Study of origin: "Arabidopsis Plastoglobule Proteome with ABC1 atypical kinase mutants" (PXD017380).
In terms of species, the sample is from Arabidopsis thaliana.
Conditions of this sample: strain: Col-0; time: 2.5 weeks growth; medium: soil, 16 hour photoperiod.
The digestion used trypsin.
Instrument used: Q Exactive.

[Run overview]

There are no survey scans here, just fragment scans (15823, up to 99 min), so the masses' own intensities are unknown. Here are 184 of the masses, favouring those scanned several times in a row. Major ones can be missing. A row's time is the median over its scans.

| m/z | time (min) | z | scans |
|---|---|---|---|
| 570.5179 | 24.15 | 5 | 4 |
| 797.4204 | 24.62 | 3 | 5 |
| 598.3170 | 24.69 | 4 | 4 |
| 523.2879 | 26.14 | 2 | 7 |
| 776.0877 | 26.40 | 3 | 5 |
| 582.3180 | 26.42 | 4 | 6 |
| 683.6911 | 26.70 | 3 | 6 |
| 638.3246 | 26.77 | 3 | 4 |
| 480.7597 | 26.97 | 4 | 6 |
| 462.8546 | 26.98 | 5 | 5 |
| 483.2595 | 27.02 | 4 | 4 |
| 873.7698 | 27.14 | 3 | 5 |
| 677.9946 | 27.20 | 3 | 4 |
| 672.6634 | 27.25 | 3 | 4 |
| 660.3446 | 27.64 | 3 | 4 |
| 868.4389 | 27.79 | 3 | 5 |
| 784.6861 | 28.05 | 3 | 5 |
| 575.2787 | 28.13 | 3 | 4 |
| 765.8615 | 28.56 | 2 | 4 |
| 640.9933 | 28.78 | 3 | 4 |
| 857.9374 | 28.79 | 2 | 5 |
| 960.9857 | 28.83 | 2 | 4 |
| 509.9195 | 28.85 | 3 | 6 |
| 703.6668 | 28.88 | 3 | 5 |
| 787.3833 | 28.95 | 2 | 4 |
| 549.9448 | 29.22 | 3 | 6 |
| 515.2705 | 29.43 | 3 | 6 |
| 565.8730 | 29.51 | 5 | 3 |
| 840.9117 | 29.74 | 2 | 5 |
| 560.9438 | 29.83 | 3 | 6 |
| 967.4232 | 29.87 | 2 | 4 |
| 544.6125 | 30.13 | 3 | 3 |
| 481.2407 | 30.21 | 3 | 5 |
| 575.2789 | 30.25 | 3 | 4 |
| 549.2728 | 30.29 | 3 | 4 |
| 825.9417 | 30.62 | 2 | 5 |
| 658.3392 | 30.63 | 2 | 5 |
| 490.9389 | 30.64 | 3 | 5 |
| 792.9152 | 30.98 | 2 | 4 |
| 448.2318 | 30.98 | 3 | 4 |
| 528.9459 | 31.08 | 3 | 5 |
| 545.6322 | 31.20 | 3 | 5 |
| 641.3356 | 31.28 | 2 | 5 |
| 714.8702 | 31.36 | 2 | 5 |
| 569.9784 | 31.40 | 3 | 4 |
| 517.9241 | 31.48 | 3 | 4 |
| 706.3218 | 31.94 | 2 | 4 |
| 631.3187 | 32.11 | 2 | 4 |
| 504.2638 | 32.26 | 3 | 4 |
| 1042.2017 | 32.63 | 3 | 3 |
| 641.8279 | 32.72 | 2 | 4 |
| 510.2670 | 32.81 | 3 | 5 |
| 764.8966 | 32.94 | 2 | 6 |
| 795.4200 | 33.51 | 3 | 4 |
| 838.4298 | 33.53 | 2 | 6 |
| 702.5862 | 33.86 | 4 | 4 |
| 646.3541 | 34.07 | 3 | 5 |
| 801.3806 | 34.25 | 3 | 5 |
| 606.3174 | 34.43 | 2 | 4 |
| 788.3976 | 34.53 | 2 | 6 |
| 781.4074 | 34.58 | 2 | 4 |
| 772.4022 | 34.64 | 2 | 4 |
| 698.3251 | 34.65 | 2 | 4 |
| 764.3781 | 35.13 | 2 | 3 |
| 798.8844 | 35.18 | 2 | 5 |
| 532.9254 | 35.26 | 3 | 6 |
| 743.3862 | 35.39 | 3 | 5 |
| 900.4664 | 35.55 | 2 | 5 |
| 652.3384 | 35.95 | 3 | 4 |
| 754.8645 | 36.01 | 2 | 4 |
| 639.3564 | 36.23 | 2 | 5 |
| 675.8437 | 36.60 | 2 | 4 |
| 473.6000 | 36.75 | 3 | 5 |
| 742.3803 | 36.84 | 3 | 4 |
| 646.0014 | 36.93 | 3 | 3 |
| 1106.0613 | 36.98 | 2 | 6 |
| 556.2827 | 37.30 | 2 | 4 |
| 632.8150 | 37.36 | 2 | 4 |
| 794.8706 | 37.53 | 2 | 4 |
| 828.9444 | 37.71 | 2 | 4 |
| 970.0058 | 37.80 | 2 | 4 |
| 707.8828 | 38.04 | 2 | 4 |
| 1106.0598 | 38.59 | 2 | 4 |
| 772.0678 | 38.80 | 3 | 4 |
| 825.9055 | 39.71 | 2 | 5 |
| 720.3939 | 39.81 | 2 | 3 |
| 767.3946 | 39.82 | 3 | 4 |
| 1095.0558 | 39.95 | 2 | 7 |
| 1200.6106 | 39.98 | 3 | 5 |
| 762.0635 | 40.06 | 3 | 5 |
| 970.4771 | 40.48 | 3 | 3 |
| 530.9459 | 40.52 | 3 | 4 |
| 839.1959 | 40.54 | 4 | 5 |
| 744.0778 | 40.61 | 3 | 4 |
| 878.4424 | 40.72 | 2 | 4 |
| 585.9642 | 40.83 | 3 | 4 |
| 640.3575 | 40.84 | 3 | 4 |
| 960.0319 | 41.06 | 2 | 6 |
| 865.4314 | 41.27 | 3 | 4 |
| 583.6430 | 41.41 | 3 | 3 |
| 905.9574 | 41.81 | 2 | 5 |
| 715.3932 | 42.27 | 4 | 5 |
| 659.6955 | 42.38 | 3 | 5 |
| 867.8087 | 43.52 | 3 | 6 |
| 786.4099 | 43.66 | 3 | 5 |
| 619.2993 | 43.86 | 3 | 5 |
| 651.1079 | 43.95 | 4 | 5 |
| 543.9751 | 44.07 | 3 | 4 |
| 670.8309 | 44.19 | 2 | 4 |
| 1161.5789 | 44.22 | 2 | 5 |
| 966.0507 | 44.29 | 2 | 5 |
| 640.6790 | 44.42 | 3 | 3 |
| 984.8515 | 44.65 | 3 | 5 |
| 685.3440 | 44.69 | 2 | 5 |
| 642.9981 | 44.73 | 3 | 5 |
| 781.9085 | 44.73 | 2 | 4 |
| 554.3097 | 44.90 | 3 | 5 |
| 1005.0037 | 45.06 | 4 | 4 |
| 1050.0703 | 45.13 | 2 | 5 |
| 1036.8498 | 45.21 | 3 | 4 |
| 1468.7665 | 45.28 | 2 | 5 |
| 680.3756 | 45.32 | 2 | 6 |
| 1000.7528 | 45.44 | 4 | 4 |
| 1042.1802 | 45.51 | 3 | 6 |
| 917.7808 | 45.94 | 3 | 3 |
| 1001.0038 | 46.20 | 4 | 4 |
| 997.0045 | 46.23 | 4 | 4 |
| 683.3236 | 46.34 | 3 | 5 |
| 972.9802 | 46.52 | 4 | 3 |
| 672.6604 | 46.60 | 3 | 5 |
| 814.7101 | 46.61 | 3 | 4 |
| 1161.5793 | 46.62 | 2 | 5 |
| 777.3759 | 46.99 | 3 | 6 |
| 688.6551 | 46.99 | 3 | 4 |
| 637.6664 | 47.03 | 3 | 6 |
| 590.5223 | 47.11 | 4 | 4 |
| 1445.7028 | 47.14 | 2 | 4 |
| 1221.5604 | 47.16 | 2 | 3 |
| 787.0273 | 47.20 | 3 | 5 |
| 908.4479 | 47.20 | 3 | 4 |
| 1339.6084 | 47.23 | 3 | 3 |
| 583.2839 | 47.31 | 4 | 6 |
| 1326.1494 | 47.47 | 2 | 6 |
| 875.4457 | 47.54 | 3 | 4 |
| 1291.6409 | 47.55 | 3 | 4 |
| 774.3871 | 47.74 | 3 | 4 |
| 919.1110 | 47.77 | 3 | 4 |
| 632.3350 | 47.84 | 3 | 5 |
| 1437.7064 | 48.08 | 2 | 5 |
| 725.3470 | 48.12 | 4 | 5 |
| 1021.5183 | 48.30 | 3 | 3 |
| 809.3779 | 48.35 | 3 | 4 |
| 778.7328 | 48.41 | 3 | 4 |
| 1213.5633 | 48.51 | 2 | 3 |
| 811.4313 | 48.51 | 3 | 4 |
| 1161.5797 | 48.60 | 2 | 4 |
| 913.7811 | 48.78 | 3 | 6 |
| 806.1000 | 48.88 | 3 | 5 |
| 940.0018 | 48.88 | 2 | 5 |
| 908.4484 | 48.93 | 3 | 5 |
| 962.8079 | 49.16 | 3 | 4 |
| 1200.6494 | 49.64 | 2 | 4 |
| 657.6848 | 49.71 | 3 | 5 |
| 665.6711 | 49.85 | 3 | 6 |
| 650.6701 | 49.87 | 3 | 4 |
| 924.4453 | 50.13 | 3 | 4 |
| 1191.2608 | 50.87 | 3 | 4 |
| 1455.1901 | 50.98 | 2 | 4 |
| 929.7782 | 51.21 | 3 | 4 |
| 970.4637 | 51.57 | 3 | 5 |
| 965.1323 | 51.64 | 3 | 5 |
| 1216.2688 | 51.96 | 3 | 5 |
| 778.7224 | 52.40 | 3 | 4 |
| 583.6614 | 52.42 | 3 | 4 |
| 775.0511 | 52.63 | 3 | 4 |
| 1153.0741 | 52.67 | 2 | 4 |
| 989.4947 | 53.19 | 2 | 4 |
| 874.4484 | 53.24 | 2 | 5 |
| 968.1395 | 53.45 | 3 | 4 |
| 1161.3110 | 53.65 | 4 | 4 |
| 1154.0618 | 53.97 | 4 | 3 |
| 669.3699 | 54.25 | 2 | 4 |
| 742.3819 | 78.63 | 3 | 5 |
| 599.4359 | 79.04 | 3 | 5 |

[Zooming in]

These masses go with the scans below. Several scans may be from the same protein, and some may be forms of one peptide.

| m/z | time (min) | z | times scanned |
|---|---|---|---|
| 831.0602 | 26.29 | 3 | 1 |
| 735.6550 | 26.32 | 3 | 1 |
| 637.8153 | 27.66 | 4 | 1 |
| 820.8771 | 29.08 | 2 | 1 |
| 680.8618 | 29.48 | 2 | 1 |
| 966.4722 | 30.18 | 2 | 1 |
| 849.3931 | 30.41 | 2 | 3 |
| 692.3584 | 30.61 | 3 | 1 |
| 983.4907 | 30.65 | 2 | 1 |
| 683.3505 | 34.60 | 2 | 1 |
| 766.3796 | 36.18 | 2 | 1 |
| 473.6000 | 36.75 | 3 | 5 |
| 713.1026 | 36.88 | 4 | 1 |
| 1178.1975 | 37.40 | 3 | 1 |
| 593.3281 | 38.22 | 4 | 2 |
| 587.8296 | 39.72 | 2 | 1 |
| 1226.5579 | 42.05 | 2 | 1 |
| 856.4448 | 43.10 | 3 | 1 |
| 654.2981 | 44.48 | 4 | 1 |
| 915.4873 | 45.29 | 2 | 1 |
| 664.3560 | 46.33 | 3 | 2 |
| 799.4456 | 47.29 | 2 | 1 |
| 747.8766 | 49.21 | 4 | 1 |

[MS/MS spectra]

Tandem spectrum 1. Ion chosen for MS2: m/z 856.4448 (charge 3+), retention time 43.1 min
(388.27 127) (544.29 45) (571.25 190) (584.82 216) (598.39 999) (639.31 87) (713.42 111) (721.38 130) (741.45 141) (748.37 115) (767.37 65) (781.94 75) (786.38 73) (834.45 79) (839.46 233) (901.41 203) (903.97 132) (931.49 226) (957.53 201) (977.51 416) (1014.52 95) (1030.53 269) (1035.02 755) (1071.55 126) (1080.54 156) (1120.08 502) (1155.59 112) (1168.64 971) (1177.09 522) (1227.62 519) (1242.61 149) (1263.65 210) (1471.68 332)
Annotation: 598.39: y(6), 713.42: y(7), 957.53: y(9), 1168.64: y(12), 584.82: y(12) 2+, 781.94: y(15) 2+, 839.46: y(16) 2+, 903.97: y(17) 2+, 977.51: y(18) 2+, 1035.02: y(19) 2+, 1120.08: y(21) 2+, 1177.09: y(22) 2+, 1227.62: y(23) 2+, 571.25: int(PGGPFD)
Plausible peptides:
1. ITNGLDFEDKLH[Oxidation]PGGPFDPLGLAK (confidence 70%)
From: Chlorophyll a-b binding protein CP26, chloroplastic (LHCB5, Q9XF89), if the peptide is right

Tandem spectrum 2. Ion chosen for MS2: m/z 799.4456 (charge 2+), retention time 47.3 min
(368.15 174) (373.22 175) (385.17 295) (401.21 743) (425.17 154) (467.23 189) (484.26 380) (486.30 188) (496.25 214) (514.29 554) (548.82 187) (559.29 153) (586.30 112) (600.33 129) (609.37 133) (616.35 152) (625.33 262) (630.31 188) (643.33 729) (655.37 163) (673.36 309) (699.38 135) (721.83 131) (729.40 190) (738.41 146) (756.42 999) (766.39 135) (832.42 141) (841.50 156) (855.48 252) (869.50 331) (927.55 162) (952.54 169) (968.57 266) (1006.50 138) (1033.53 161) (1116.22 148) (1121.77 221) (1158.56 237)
Annotation: 559.29: y(6), 630.31: y(7), 729.40: y(8), 401.21: b(4), 514.29: b(5), 756.42: b(7), 869.50: b(8), 968.57: b(9), 609.37: b(6)-H2O, 738.41: b(7)-H2O
Plausible peptides:
1. ITGEILEIVAGANAQV (confidence 90%)
From: ATP synthase gamma chain 1, chloroplastic (ATPC1, Q01908)

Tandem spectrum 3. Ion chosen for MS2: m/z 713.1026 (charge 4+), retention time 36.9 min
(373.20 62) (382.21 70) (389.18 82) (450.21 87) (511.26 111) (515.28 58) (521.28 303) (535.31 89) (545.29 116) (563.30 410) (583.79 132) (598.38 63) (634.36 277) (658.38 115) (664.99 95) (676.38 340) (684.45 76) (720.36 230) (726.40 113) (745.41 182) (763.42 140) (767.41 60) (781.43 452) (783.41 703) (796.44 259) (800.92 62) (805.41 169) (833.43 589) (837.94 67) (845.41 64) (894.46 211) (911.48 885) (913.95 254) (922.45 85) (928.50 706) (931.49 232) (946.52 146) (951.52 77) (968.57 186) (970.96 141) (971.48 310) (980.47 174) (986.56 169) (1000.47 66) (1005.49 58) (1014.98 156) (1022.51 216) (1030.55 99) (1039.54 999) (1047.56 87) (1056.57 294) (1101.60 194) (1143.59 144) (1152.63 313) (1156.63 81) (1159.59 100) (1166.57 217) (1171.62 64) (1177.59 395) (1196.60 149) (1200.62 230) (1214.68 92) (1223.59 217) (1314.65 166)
Annotation: 521.28: y(4), 634.36: y(5), 781.43: y(6), 928.50: y(7), 1056.57: y(8), 1143.59: y(9), 1200.62: y(10), 1314.65: y(11), 450.21: b(5), 563.30: b(6), 676.38: b(7), 763.42: b(8), 382.21: b(8) 2+, 1166.57: b(12), 583.79: b(12) 2+, 1223.59: b(13), 911.48: y(7)-NH3, 1039.54: y(8)-NH3, 545.29: b(6)-H2O, 658.38: b(7)-H2O, 745.41: b(8)-H2O, 373.20: b(8)-H2O 2+, 1159.59: b(13)-CH4SO, 845.41: b(18)-NH3 2+, 535.31: a(6)
Plausible peptides:
1. HTGPGILSM[Oxidation]ANAGPNTNGSQFFIC[Propionamide]TVK (confidence 70%)
From: Peptidyl-prolyl cis-trans isomerase CYP20-3, chloroplastic (CYP20-3, P34791), if the peptide is right

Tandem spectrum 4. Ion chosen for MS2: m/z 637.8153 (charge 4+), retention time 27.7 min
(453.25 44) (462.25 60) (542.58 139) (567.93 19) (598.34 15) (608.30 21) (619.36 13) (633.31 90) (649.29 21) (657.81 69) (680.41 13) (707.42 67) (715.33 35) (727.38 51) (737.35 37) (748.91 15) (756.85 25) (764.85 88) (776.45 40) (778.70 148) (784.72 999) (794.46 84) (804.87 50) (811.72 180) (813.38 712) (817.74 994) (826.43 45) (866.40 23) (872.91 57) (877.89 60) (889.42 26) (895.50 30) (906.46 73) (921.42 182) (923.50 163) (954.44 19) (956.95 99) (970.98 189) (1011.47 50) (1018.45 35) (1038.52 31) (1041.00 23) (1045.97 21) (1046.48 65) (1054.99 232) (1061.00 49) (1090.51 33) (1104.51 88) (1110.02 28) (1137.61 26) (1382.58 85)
Annotation: 608.30: y(5), 737.35: y(6), 866.40: y(7), 657.81: y(10) 2+, 715.33: y(11) 2+, 764.85: y(12) 2+, 813.38: y(13) 2+, 542.58: y(13) 3+, 877.89: y(14) 2+, 921.42: y(15) 2+, 956.95: y(16) 2+, 1054.99: y(18) 2+, 784.72: y(20) 3+, 817.74: y(21) 3+, 707.42: b(7), 794.46: b(8), 923.50: b(9), 462.25: b(9) 2+, 906.46: b(16) 2+, 970.98: b(17) 2+, 1011.47: y(8)-H2O, 649.29: y(10)-NH3 2+, 804.87: y(13)-NH3 2+, 1045.97: y(18)-H2O 2+, 1046.48: y(18)-NH3 2+, 619.36: b(6)-NH3, 776.45: b(8)-H2O, 453.25: b(9)-H2O 2+, 895.50: a(9), 633.31: p-H2O 4+
Plausible peptides:
1. PVSRPVASEPVDREYEEYNSPK (confidence 99%)
From: Light-regulated protein 1, chloroplastic (LIR1, Q96500)

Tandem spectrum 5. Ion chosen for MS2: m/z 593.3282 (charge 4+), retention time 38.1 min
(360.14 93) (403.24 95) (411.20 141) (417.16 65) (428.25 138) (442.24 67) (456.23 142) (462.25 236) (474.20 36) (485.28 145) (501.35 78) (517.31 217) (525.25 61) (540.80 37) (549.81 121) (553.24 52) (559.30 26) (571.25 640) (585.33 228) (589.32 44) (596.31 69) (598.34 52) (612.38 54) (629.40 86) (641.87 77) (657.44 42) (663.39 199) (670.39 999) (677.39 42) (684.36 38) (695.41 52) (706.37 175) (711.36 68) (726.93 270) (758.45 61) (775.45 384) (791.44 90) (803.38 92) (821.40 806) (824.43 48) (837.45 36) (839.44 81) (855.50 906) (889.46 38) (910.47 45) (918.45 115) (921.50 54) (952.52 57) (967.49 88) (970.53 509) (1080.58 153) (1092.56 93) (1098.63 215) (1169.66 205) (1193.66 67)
Annotation: 501.35: y(5), 629.40: y(6), 758.45: y(7), 855.50: y(8), 428.25: y(8) 2+, 970.53: y(9), 1098.63: y(10), 549.81: y(10) 2+, 1169.66: y(11), 585.33: y(11) 2+, 641.87: y(12) 2+, 670.39: y(13) 2+, 726.93: y(14) 2+, 775.45: y(15) 2+, 517.31: y(15) 3+, 462.25: b(5), 559.30: b(6), 706.37: b(7), 821.40: b(8), 411.20: b(8) 2+, 918.45: b(9), 612.38: y(6)-NH3, 952.52: y(9)-H2O, 803.38: b(8)-H2O, 571.25: int(PGGPFD), 596.31: int(PEQGAL)
Plausible peptides:
1. LHPGGPFDPLGLAKDPEQGALLK (confidence 99%)
From: Chlorophyll a-b binding protein CP26, chloroplastic (LHCB5, Q9XF89)

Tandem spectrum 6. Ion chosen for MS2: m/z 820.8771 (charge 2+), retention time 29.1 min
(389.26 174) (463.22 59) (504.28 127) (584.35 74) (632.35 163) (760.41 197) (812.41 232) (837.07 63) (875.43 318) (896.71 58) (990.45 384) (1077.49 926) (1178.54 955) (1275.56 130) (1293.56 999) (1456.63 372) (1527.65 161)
Annotation: 389.26: y(3), 504.28: y(4), 632.35: y(5), 760.41: y(6), 875.43: y(7), 990.45: y(8), 1077.49: y(9), 1178.54: y(10), 1293.56: y(11), 1456.63: y(12), 1527.65: y(13), 463.22: b(4), 1275.56: y(11)-H2O
Plausible peptides:
1. LAYDTSDDQQDITR (confidence 99%)
From: Ribulose bisphosphate carboxylase/oxygenase activase, chloroplastic (RCA, P10896)

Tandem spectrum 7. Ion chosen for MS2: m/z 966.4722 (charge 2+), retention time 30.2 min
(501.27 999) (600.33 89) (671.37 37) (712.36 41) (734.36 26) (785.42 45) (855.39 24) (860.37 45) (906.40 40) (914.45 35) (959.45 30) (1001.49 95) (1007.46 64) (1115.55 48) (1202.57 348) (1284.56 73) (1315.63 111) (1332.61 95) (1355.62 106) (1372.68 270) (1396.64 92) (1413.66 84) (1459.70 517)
Annotation: 501.27: y(5), 600.33: y(6), 671.37: y(7), 785.42: y(8), 914.45: y(9), 1001.49: y(10), 1115.55: y(11), 1202.57: y(12), 1315.63: y(13), 1372.68: y(14), 1459.70: y(15), 1332.61: b(14), 712.36: b(8)-H2O, 1413.66: b(15)-H2O
Plausible peptides:
1. NSGTLSGLSNSENAVPADAK (confidence 99%)
From: Ras-related protein RABF1 (RABF1, Q9CB01)

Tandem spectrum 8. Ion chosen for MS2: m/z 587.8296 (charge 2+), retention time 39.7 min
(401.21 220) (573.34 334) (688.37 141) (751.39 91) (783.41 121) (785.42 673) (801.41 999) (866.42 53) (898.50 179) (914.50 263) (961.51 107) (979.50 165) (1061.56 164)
Annotation: 573.34: y(5), 688.37: y(6), 801.41: y(7), 401.21: y(7) 2+, 914.50: y(8), 1061.56: y(9), 783.41: y(7)-H2O
Plausible peptides:
1. IFLP[Oxidation]DGLLDR (confidence 90%)
From: Chlorophyll a-b binding protein CP26, chloroplastic (LHCB5, Q9XF89)

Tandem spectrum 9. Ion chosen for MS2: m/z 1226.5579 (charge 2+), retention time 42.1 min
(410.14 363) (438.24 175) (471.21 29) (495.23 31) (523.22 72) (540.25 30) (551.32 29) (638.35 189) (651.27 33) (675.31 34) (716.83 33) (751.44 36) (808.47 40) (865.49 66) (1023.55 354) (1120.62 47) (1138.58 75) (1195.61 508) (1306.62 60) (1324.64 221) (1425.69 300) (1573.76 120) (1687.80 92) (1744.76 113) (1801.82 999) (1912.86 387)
Annotation: 438.24: y(4), 551.32: y(5), 638.35: y(6), 751.44: y(7), 808.47: y(8), 865.49: y(9), 1023.55: y(11), 1138.58: y(12), 1195.61: y(13), 1324.64: y(14), 1425.69: y(15), 1687.80: y(17), 1801.82: y(19), 410.14: b(3), 523.22: b(4), 651.27: b(5), 1306.62: y(14)-H2O, 1912.86: y(20)-NH3, 495.23: a(4)
Plausible peptides:
1. DFM[Oxidation]IQGGDFTEGN[Deamidated]GTGGISIYGAK (confidence 99%)
From: Peptidyl-prolyl cis-trans isomerase CYP20-3, chloroplastic (CYP20-3, P34791)

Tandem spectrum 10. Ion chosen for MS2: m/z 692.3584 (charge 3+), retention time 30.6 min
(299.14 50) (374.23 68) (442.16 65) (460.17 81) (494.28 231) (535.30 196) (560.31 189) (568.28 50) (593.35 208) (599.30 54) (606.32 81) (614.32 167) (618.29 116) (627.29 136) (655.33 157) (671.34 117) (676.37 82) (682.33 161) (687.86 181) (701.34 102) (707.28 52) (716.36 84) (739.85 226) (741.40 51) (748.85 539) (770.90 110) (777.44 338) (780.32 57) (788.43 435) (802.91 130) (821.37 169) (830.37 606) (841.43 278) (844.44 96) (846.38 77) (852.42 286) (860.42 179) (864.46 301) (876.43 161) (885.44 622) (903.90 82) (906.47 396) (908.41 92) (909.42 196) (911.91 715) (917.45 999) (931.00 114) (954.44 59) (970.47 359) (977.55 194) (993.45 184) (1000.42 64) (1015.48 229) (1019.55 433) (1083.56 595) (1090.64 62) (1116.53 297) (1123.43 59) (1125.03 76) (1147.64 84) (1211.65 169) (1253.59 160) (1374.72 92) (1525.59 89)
Annotation: 494.28: y(4), 593.35: y(5), 841.43: y(7), 970.47: y(8), 1083.56: y(9), 1211.65: y(10), 606.32: y(10) 2+, 1374.72: y(11), 687.86: y(11) 2+, 802.91: y(13) 2+, 860.42: y(14) 2+, 917.45: y(15) 2+, 701.34: b(6), 906.47: y(8)-CH4SO, 770.90: y(13)-CH4SO 2+, 885.44: y(15)-CH4SO 2+, 460.17: int(NDTE)
Plausible peptides:
1. LKNDTEYKLETM[Oxidation]VGVYR (confidence 99%)
From: Small ribosomal subunit protein eS7y (RPS7B, Q9M885)

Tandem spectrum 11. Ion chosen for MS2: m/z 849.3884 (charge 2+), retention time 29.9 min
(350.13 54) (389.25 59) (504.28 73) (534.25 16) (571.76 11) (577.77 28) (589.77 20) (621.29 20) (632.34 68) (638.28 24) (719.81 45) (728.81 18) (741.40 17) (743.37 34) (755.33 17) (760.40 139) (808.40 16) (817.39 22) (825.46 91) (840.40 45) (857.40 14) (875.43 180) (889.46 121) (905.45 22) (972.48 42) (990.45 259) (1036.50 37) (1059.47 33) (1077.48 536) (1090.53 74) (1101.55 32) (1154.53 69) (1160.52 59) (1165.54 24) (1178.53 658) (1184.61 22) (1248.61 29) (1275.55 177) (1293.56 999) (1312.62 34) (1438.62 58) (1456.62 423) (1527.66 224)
Against scan 6, the neutral mass is about 57.02 Da heavier. Recurring here: scan 6's y(6), y(7), y(8), y(9), y(10), y(11), y(12) and y(13).
Annotation: 389.25: y(3), 504.28: y(4), 632.34: y(5), 760.40: y(6), 875.43: y(7), 990.45: y(8), 1077.48: y(9), 1178.53: y(10), 589.77: y(10) 2+, 1293.56: y(11), 1456.62: y(12), 728.81: y(12) 2+, 1527.66: y(13), 621.29: b(6), 743.37: y(6)-NH3, 1059.47: y(9)-H2O, 1160.52: y(10)-H2O, 1275.55: y(11)-H2O, 638.28: y(11)-H2O 2+, 1438.62: y(12)-H2O, 719.81: y(12)-H2O 2+, 755.33: y(13)-H2O 2+
Plausible peptides:
1. GLAYDTSDDQQDITR (confidence 99%)
From: Ribulose bisphosphate carboxylase/oxygenase activase, chloroplastic (RCA, P10896)

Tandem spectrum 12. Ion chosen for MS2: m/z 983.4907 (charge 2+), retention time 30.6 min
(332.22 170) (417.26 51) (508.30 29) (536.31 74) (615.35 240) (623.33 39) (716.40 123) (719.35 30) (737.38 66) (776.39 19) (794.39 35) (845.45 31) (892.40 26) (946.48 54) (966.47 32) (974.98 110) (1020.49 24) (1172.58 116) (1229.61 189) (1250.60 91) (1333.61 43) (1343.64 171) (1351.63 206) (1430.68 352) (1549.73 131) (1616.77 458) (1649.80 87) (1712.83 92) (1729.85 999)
Annotation: 615.35: y(6), 716.40: y(7), 845.45: y(8), 946.48: y(9), 1172.58: y(11), 1229.61: y(12), 1343.64: y(13), 1430.68: y(14), 1616.77: y(15), 1729.85: y(16), 536.31: b(4), 623.33: b(5), 737.38: b(6), 794.39: b(7), 1020.49: b(9), 1250.60: b(11), 1351.63: b(12), 1549.73: b(14), 1712.83: y(16)-NH3, 776.39: b(7)-H2O, 1333.61: b(12)-H2O, 508.30: a(4), 974.98: p-NH3 2+
Plausible peptides:
1. HVLWSNGPETETPTVGNK (confidence 99%)
From: Allene oxide synthase, chloroplastic (CYP74A, Q96242)

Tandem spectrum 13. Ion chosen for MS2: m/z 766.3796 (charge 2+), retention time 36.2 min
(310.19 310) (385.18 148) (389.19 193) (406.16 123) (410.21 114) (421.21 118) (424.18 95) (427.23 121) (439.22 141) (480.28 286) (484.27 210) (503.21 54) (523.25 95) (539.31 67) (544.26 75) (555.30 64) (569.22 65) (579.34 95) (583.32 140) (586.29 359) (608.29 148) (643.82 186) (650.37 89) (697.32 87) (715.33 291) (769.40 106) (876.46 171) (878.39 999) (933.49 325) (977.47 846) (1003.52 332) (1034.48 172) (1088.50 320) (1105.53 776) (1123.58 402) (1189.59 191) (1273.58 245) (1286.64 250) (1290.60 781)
Annotation: 439.22: y(3), 586.29: y(4), 715.33: y(5), 878.39: y(6), 977.47: y(7), 1105.53: y(8), 1290.60: y(10), 427.23: b(5), 555.30: b(6), 421.21: y(3)-H2O, 697.32: y(5)-H2O, 1088.50: y(8)-NH3, 544.26: y(8)-H2O 2+, 608.29: y(9)-H2O 2+, 1273.58: y(10)-NH3, 410.21: b(5)-NH3, 406.16: int(EFE)
Plausible peptides:
1. AGLGQQVYEFEYK (confidence 99%)
From: PsbP domain-containing protein 2, chloroplastic (PPD2, Q8VY52)

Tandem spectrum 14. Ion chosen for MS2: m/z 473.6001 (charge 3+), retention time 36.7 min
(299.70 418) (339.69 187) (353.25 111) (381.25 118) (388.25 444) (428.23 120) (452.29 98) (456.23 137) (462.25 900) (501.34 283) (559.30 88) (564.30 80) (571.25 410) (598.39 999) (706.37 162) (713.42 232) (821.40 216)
Compared with scan 5, the neutral mass is about 951.51 Da lighter. Shared peaks include scan 5's b(5), b(6), b(7) and b(8). Moved by the same mass, divided by the ion's charge: that scan's y(15) 2+ to 299.70 (y(6) 2+ here).
Annotation: 501.34: y(5), 598.39: y(6), 299.70: y(6) 2+, 713.42: y(7), 462.25: b(5), 559.30: b(6), 706.37: b(7), 821.40: b(8), 381.25: int(PLGL), 452.29: int(PLGLA), 456.23: int(PGGPF), 571.25: int(PGGPFD)
Plausible peptides:
1. LHPGGPFDPLGLAK (confidence 90%)
From: Chlorophyll a-b binding protein CP26, chloroplastic (LHCB5, Q9XF89)

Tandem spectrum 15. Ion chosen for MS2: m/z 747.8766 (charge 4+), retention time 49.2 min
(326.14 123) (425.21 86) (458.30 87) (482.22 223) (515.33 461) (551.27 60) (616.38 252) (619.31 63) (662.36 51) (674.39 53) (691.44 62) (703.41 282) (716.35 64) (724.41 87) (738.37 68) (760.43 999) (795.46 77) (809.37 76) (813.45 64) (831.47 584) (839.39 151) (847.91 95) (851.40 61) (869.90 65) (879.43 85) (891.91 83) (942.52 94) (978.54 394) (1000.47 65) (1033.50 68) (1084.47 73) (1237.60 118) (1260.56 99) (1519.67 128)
Annotation: no assignments
Plausible peptides: unknown

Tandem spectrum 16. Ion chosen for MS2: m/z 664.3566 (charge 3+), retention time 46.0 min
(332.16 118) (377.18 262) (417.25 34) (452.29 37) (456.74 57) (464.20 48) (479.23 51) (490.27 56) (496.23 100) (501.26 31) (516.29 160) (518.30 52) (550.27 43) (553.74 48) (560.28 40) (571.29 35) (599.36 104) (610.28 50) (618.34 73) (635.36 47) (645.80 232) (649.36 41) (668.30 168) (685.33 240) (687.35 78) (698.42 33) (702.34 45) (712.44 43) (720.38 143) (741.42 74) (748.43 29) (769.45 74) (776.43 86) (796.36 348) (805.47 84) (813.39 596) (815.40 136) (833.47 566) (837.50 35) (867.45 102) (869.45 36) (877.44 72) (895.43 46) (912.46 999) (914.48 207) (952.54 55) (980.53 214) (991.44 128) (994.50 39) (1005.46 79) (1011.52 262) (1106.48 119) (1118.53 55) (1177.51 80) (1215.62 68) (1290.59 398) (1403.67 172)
Annotation: no assignments
Plausible peptides: no peptide assigned

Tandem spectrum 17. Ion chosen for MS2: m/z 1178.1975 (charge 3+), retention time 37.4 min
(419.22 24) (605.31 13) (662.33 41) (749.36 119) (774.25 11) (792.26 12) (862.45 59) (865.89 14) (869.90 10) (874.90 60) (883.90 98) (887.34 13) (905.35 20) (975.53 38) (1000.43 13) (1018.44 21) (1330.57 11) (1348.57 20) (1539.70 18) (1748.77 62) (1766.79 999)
Annotation: 1766.79: b(16), 883.90: b(16) 2+, 1748.77: b(16)-H2O, 874.90: b(16)-H2O 2+
Plausible peptides:
1. SFPDTDSSFSYFKSVAGNLNLVHTTETC[Carbamidomethyl]NYM (confidence 35%)
From: Pentatricopeptide repeat-containing protein At4g31850, chloroplastic (PGR3, Q9SZ52), if the peptide is right

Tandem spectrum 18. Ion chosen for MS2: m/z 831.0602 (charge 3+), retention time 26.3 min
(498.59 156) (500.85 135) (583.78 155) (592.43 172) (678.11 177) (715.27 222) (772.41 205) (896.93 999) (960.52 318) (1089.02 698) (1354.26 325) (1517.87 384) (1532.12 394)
Annotation: 960.52: y(10), 896.93: y(18) 2+, 1089.02: y(22) 2+
Plausible peptides:
1. ANEGNNVDTGHHGEVTSGVGAAIER (confidence 60%)
From: Complex I assembly factor TIMMDC1, mitochondrial (MJH22.6, Q84K84), if the peptide is right

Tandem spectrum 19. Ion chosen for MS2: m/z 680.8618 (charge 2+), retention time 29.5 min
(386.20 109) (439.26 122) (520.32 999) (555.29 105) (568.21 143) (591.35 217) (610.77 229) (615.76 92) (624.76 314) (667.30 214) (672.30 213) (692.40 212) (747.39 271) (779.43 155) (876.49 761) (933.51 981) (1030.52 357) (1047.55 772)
Annotation: 520.32: y(4), 591.35: y(5), 692.40: y(6), 779.43: y(7), 876.49: y(8), 933.51: y(9), 1047.55: y(10), 1030.52: y(10)-NH3
Plausible peptides:
1. VDVNGPSTAPIYK (confidence 99%)
From: Putative glutathione peroxidase 7, chloroplastic (GPX7, Q9SZ54)

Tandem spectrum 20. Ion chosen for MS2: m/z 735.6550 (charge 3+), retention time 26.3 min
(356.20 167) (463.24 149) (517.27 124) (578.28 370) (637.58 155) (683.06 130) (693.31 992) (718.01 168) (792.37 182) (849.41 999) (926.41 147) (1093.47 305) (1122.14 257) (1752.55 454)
Annotation: 463.24: y(4), 578.28: y(5), 693.31: y(6), 792.37: y(7), 849.41: y(8), 1093.47: y(10), 356.20: b(4), 926.41: b(10)
Plausible peptides:
1. IGANPSAEEGGEDEGVDDSTQK (confidence 90%)
From: Translationally-controlled tumor protein 1 (TCTP1, P31265)

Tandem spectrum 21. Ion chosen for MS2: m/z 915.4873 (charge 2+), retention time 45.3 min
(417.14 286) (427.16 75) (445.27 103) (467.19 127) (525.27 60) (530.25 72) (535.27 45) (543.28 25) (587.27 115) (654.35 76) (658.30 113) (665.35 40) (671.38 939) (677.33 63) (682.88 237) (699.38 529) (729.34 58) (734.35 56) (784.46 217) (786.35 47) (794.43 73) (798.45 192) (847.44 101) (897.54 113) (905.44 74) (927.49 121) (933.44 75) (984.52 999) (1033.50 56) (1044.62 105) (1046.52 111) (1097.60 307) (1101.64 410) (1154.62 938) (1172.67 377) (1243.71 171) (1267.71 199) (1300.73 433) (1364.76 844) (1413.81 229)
Annotation: 445.27: y(4), 671.38: y(6), 784.46: y(7), 897.54: y(8), 1044.62: y(9), 1101.64: y(10), 1172.67: y(11), 1243.71: y(12), 1300.73: y(13), 1413.81: y(14), 530.25: b(4), 587.27: b(5), 658.30: b(6), 729.34: b(7), 933.44: b(9), 1046.52: b(10), 654.35: y(6)-NH3, 905.44: a(9), 525.27: int(PEALN)
Plausible peptides:
1. [Formyl]-WAMLGAAGFIIPEALNK (confidence 80%)
From: Chlorophyll a-b binding protein CP26, chloroplastic (LHCB5, Q9XF89), if the peptide is right

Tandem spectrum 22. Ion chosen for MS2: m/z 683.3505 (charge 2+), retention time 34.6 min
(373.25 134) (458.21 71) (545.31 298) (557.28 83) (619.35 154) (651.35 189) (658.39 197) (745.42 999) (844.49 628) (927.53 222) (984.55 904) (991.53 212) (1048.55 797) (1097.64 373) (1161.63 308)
Annotation: 373.25: y(3), 545.31: y(5), 658.39: y(6), 745.42: y(7), 844.49: y(8), 991.53: y(9), 1048.55: y(10), 1161.63: y(11), 927.53: y(9)-CH4SO, 984.55: y(10)-CH4SO, 1097.64: y(11)-CH4SO, 458.21: b(5)-CH4SO, 557.28: b(6)-CH4SO, 651.35: p-CH4SO 2+
Plausible peptides:
1. GM[Oxidation]IGM[Oxidation]VSIGDVVR (confidence 99%)
From: chorismate mutase (AT9943_LOCUS18837, A0A7G2FDR8)

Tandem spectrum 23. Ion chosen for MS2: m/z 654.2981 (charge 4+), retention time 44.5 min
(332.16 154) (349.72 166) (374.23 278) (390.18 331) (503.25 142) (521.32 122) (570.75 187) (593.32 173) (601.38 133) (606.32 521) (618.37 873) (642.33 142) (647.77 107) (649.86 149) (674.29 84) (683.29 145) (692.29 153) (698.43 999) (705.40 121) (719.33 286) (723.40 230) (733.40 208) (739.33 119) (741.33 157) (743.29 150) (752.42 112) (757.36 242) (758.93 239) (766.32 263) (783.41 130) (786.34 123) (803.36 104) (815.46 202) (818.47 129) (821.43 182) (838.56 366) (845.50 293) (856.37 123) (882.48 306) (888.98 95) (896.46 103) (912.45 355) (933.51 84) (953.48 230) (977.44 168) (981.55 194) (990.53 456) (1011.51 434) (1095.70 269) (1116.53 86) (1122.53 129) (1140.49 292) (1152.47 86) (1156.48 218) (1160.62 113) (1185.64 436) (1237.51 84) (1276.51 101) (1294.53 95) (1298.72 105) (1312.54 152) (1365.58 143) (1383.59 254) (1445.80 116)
Annotation: 618.37: y(6), 733.40: y(7), 896.46: y(8), 953.48: y(9), 1116.53: y(10), 743.29: b(6), 856.37: b(7), 1156.48: b(10), 1383.59: b(13), 1122.53: y(21)-NH3 2+, 1365.58: b(13)-H2O
Plausible peptides:
1. SEIPEYLNGEVAGDYGYDPFGLGK + an aluminium ion in place of three protons (+23.958 Da) (site open) (confidence 40%)
From: Chlorophyll a-b binding protein CP26, chloroplastic (LHCB5, Q9XF89), if the peptide is right

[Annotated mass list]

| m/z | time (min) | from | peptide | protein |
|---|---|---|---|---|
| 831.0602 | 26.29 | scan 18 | ANEGNNVDTGHHGEVTSGVGAAIER (uncertain) | MJH22.6, if the peptide is right |
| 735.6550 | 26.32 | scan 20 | IGANPSAEEGGEDEGVDDSTQK | TCTP1 |
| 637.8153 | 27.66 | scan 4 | PVSRPVASEPVDREYEEYNSPK | LIR1 |
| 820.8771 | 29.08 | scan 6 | LAYDTSDDQQDITR | RCA |
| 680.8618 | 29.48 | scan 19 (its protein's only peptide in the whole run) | VDVNGPSTAPIYK | GPX7 (rests on one peptide) |
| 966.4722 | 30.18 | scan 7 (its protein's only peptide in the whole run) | NSGTLSGLSNSENAVPADAK | RABF1 (rests on one peptide) |
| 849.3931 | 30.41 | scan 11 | GLAYDTSDDQQDITR | RCA |
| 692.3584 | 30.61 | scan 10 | LKNDTEYKLETM[Oxidation]VGVYR | RPS7B |
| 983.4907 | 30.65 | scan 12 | HVLWSNGPETETPTVGNK | CYP74A |
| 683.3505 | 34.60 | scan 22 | GM[Oxidation]IGM[Oxidation]VSIGDVVR | chorismate mutase (A0A7G2FDR8) |
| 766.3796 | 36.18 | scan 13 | AGLGQQVYEFEYK | PPD2 |
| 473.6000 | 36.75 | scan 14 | LHPGGPFDPLGLAK | LHCB5 |
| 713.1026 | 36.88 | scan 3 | HTGPGILSM[Oxidation]ANAGPNTNGSQFFIC[Propionamide]TVK (uncertain) | CYP20-3, if the peptide is right |
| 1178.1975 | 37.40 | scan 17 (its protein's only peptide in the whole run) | SFPDTDSSFSYFKSVAGNLNLVHTTETC[Carbamidomethyl]NYM (only a guess) | PGR3, if the peptide is right (rests on one peptide) |
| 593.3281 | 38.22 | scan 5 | LHPGGPFDPLGLAKDPEQGALLK | LHCB5 |
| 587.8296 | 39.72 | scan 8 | IFLP[Oxidation]DGLLDR | LHCB5 |
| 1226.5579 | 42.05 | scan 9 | DFM[Oxidation]IQGGDFTEGN[Deamidated]GTGGISIYGAK | CYP20-3 |
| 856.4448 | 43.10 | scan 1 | ITNGLDFEDKLH[Oxidation]PGGPFDPLGLAK (uncertain) | LHCB5, if the peptide is right |
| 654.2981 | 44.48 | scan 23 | SEIPEYLNGEVAGDYGYDPFGLGK with an aluminium ion in place of three protons (+23.958 Da) (unlocalised) (only a guess) | LHCB5, if the peptide is right |
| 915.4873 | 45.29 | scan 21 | [Formyl]-WAMLGAAGFIIPEALNK (uncertain) | LHCB5, if the peptide is right |
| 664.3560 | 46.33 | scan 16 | unknown | - |
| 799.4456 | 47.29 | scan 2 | ITGEILEIVAGANAQV | ATPC1 |
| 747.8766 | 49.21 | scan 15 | unknown | - |

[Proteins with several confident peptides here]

- Scans 5, 8 and 14: 3 peptides of Chlorophyll a-b binding protein CP26, chloroplastic (LHCB5, Q9XF89). These scans cover residues 69-78 and 200-222 of its 280 residues. Scans 1, 21 and 23 may belong here too.
- Scans 6 and 11: 2 peptides of Ribulose bisphosphate carboxylase/oxygenase activase, chloroplastic (RCA, P10896). These scans cover residues 73-87 of its 474 residues.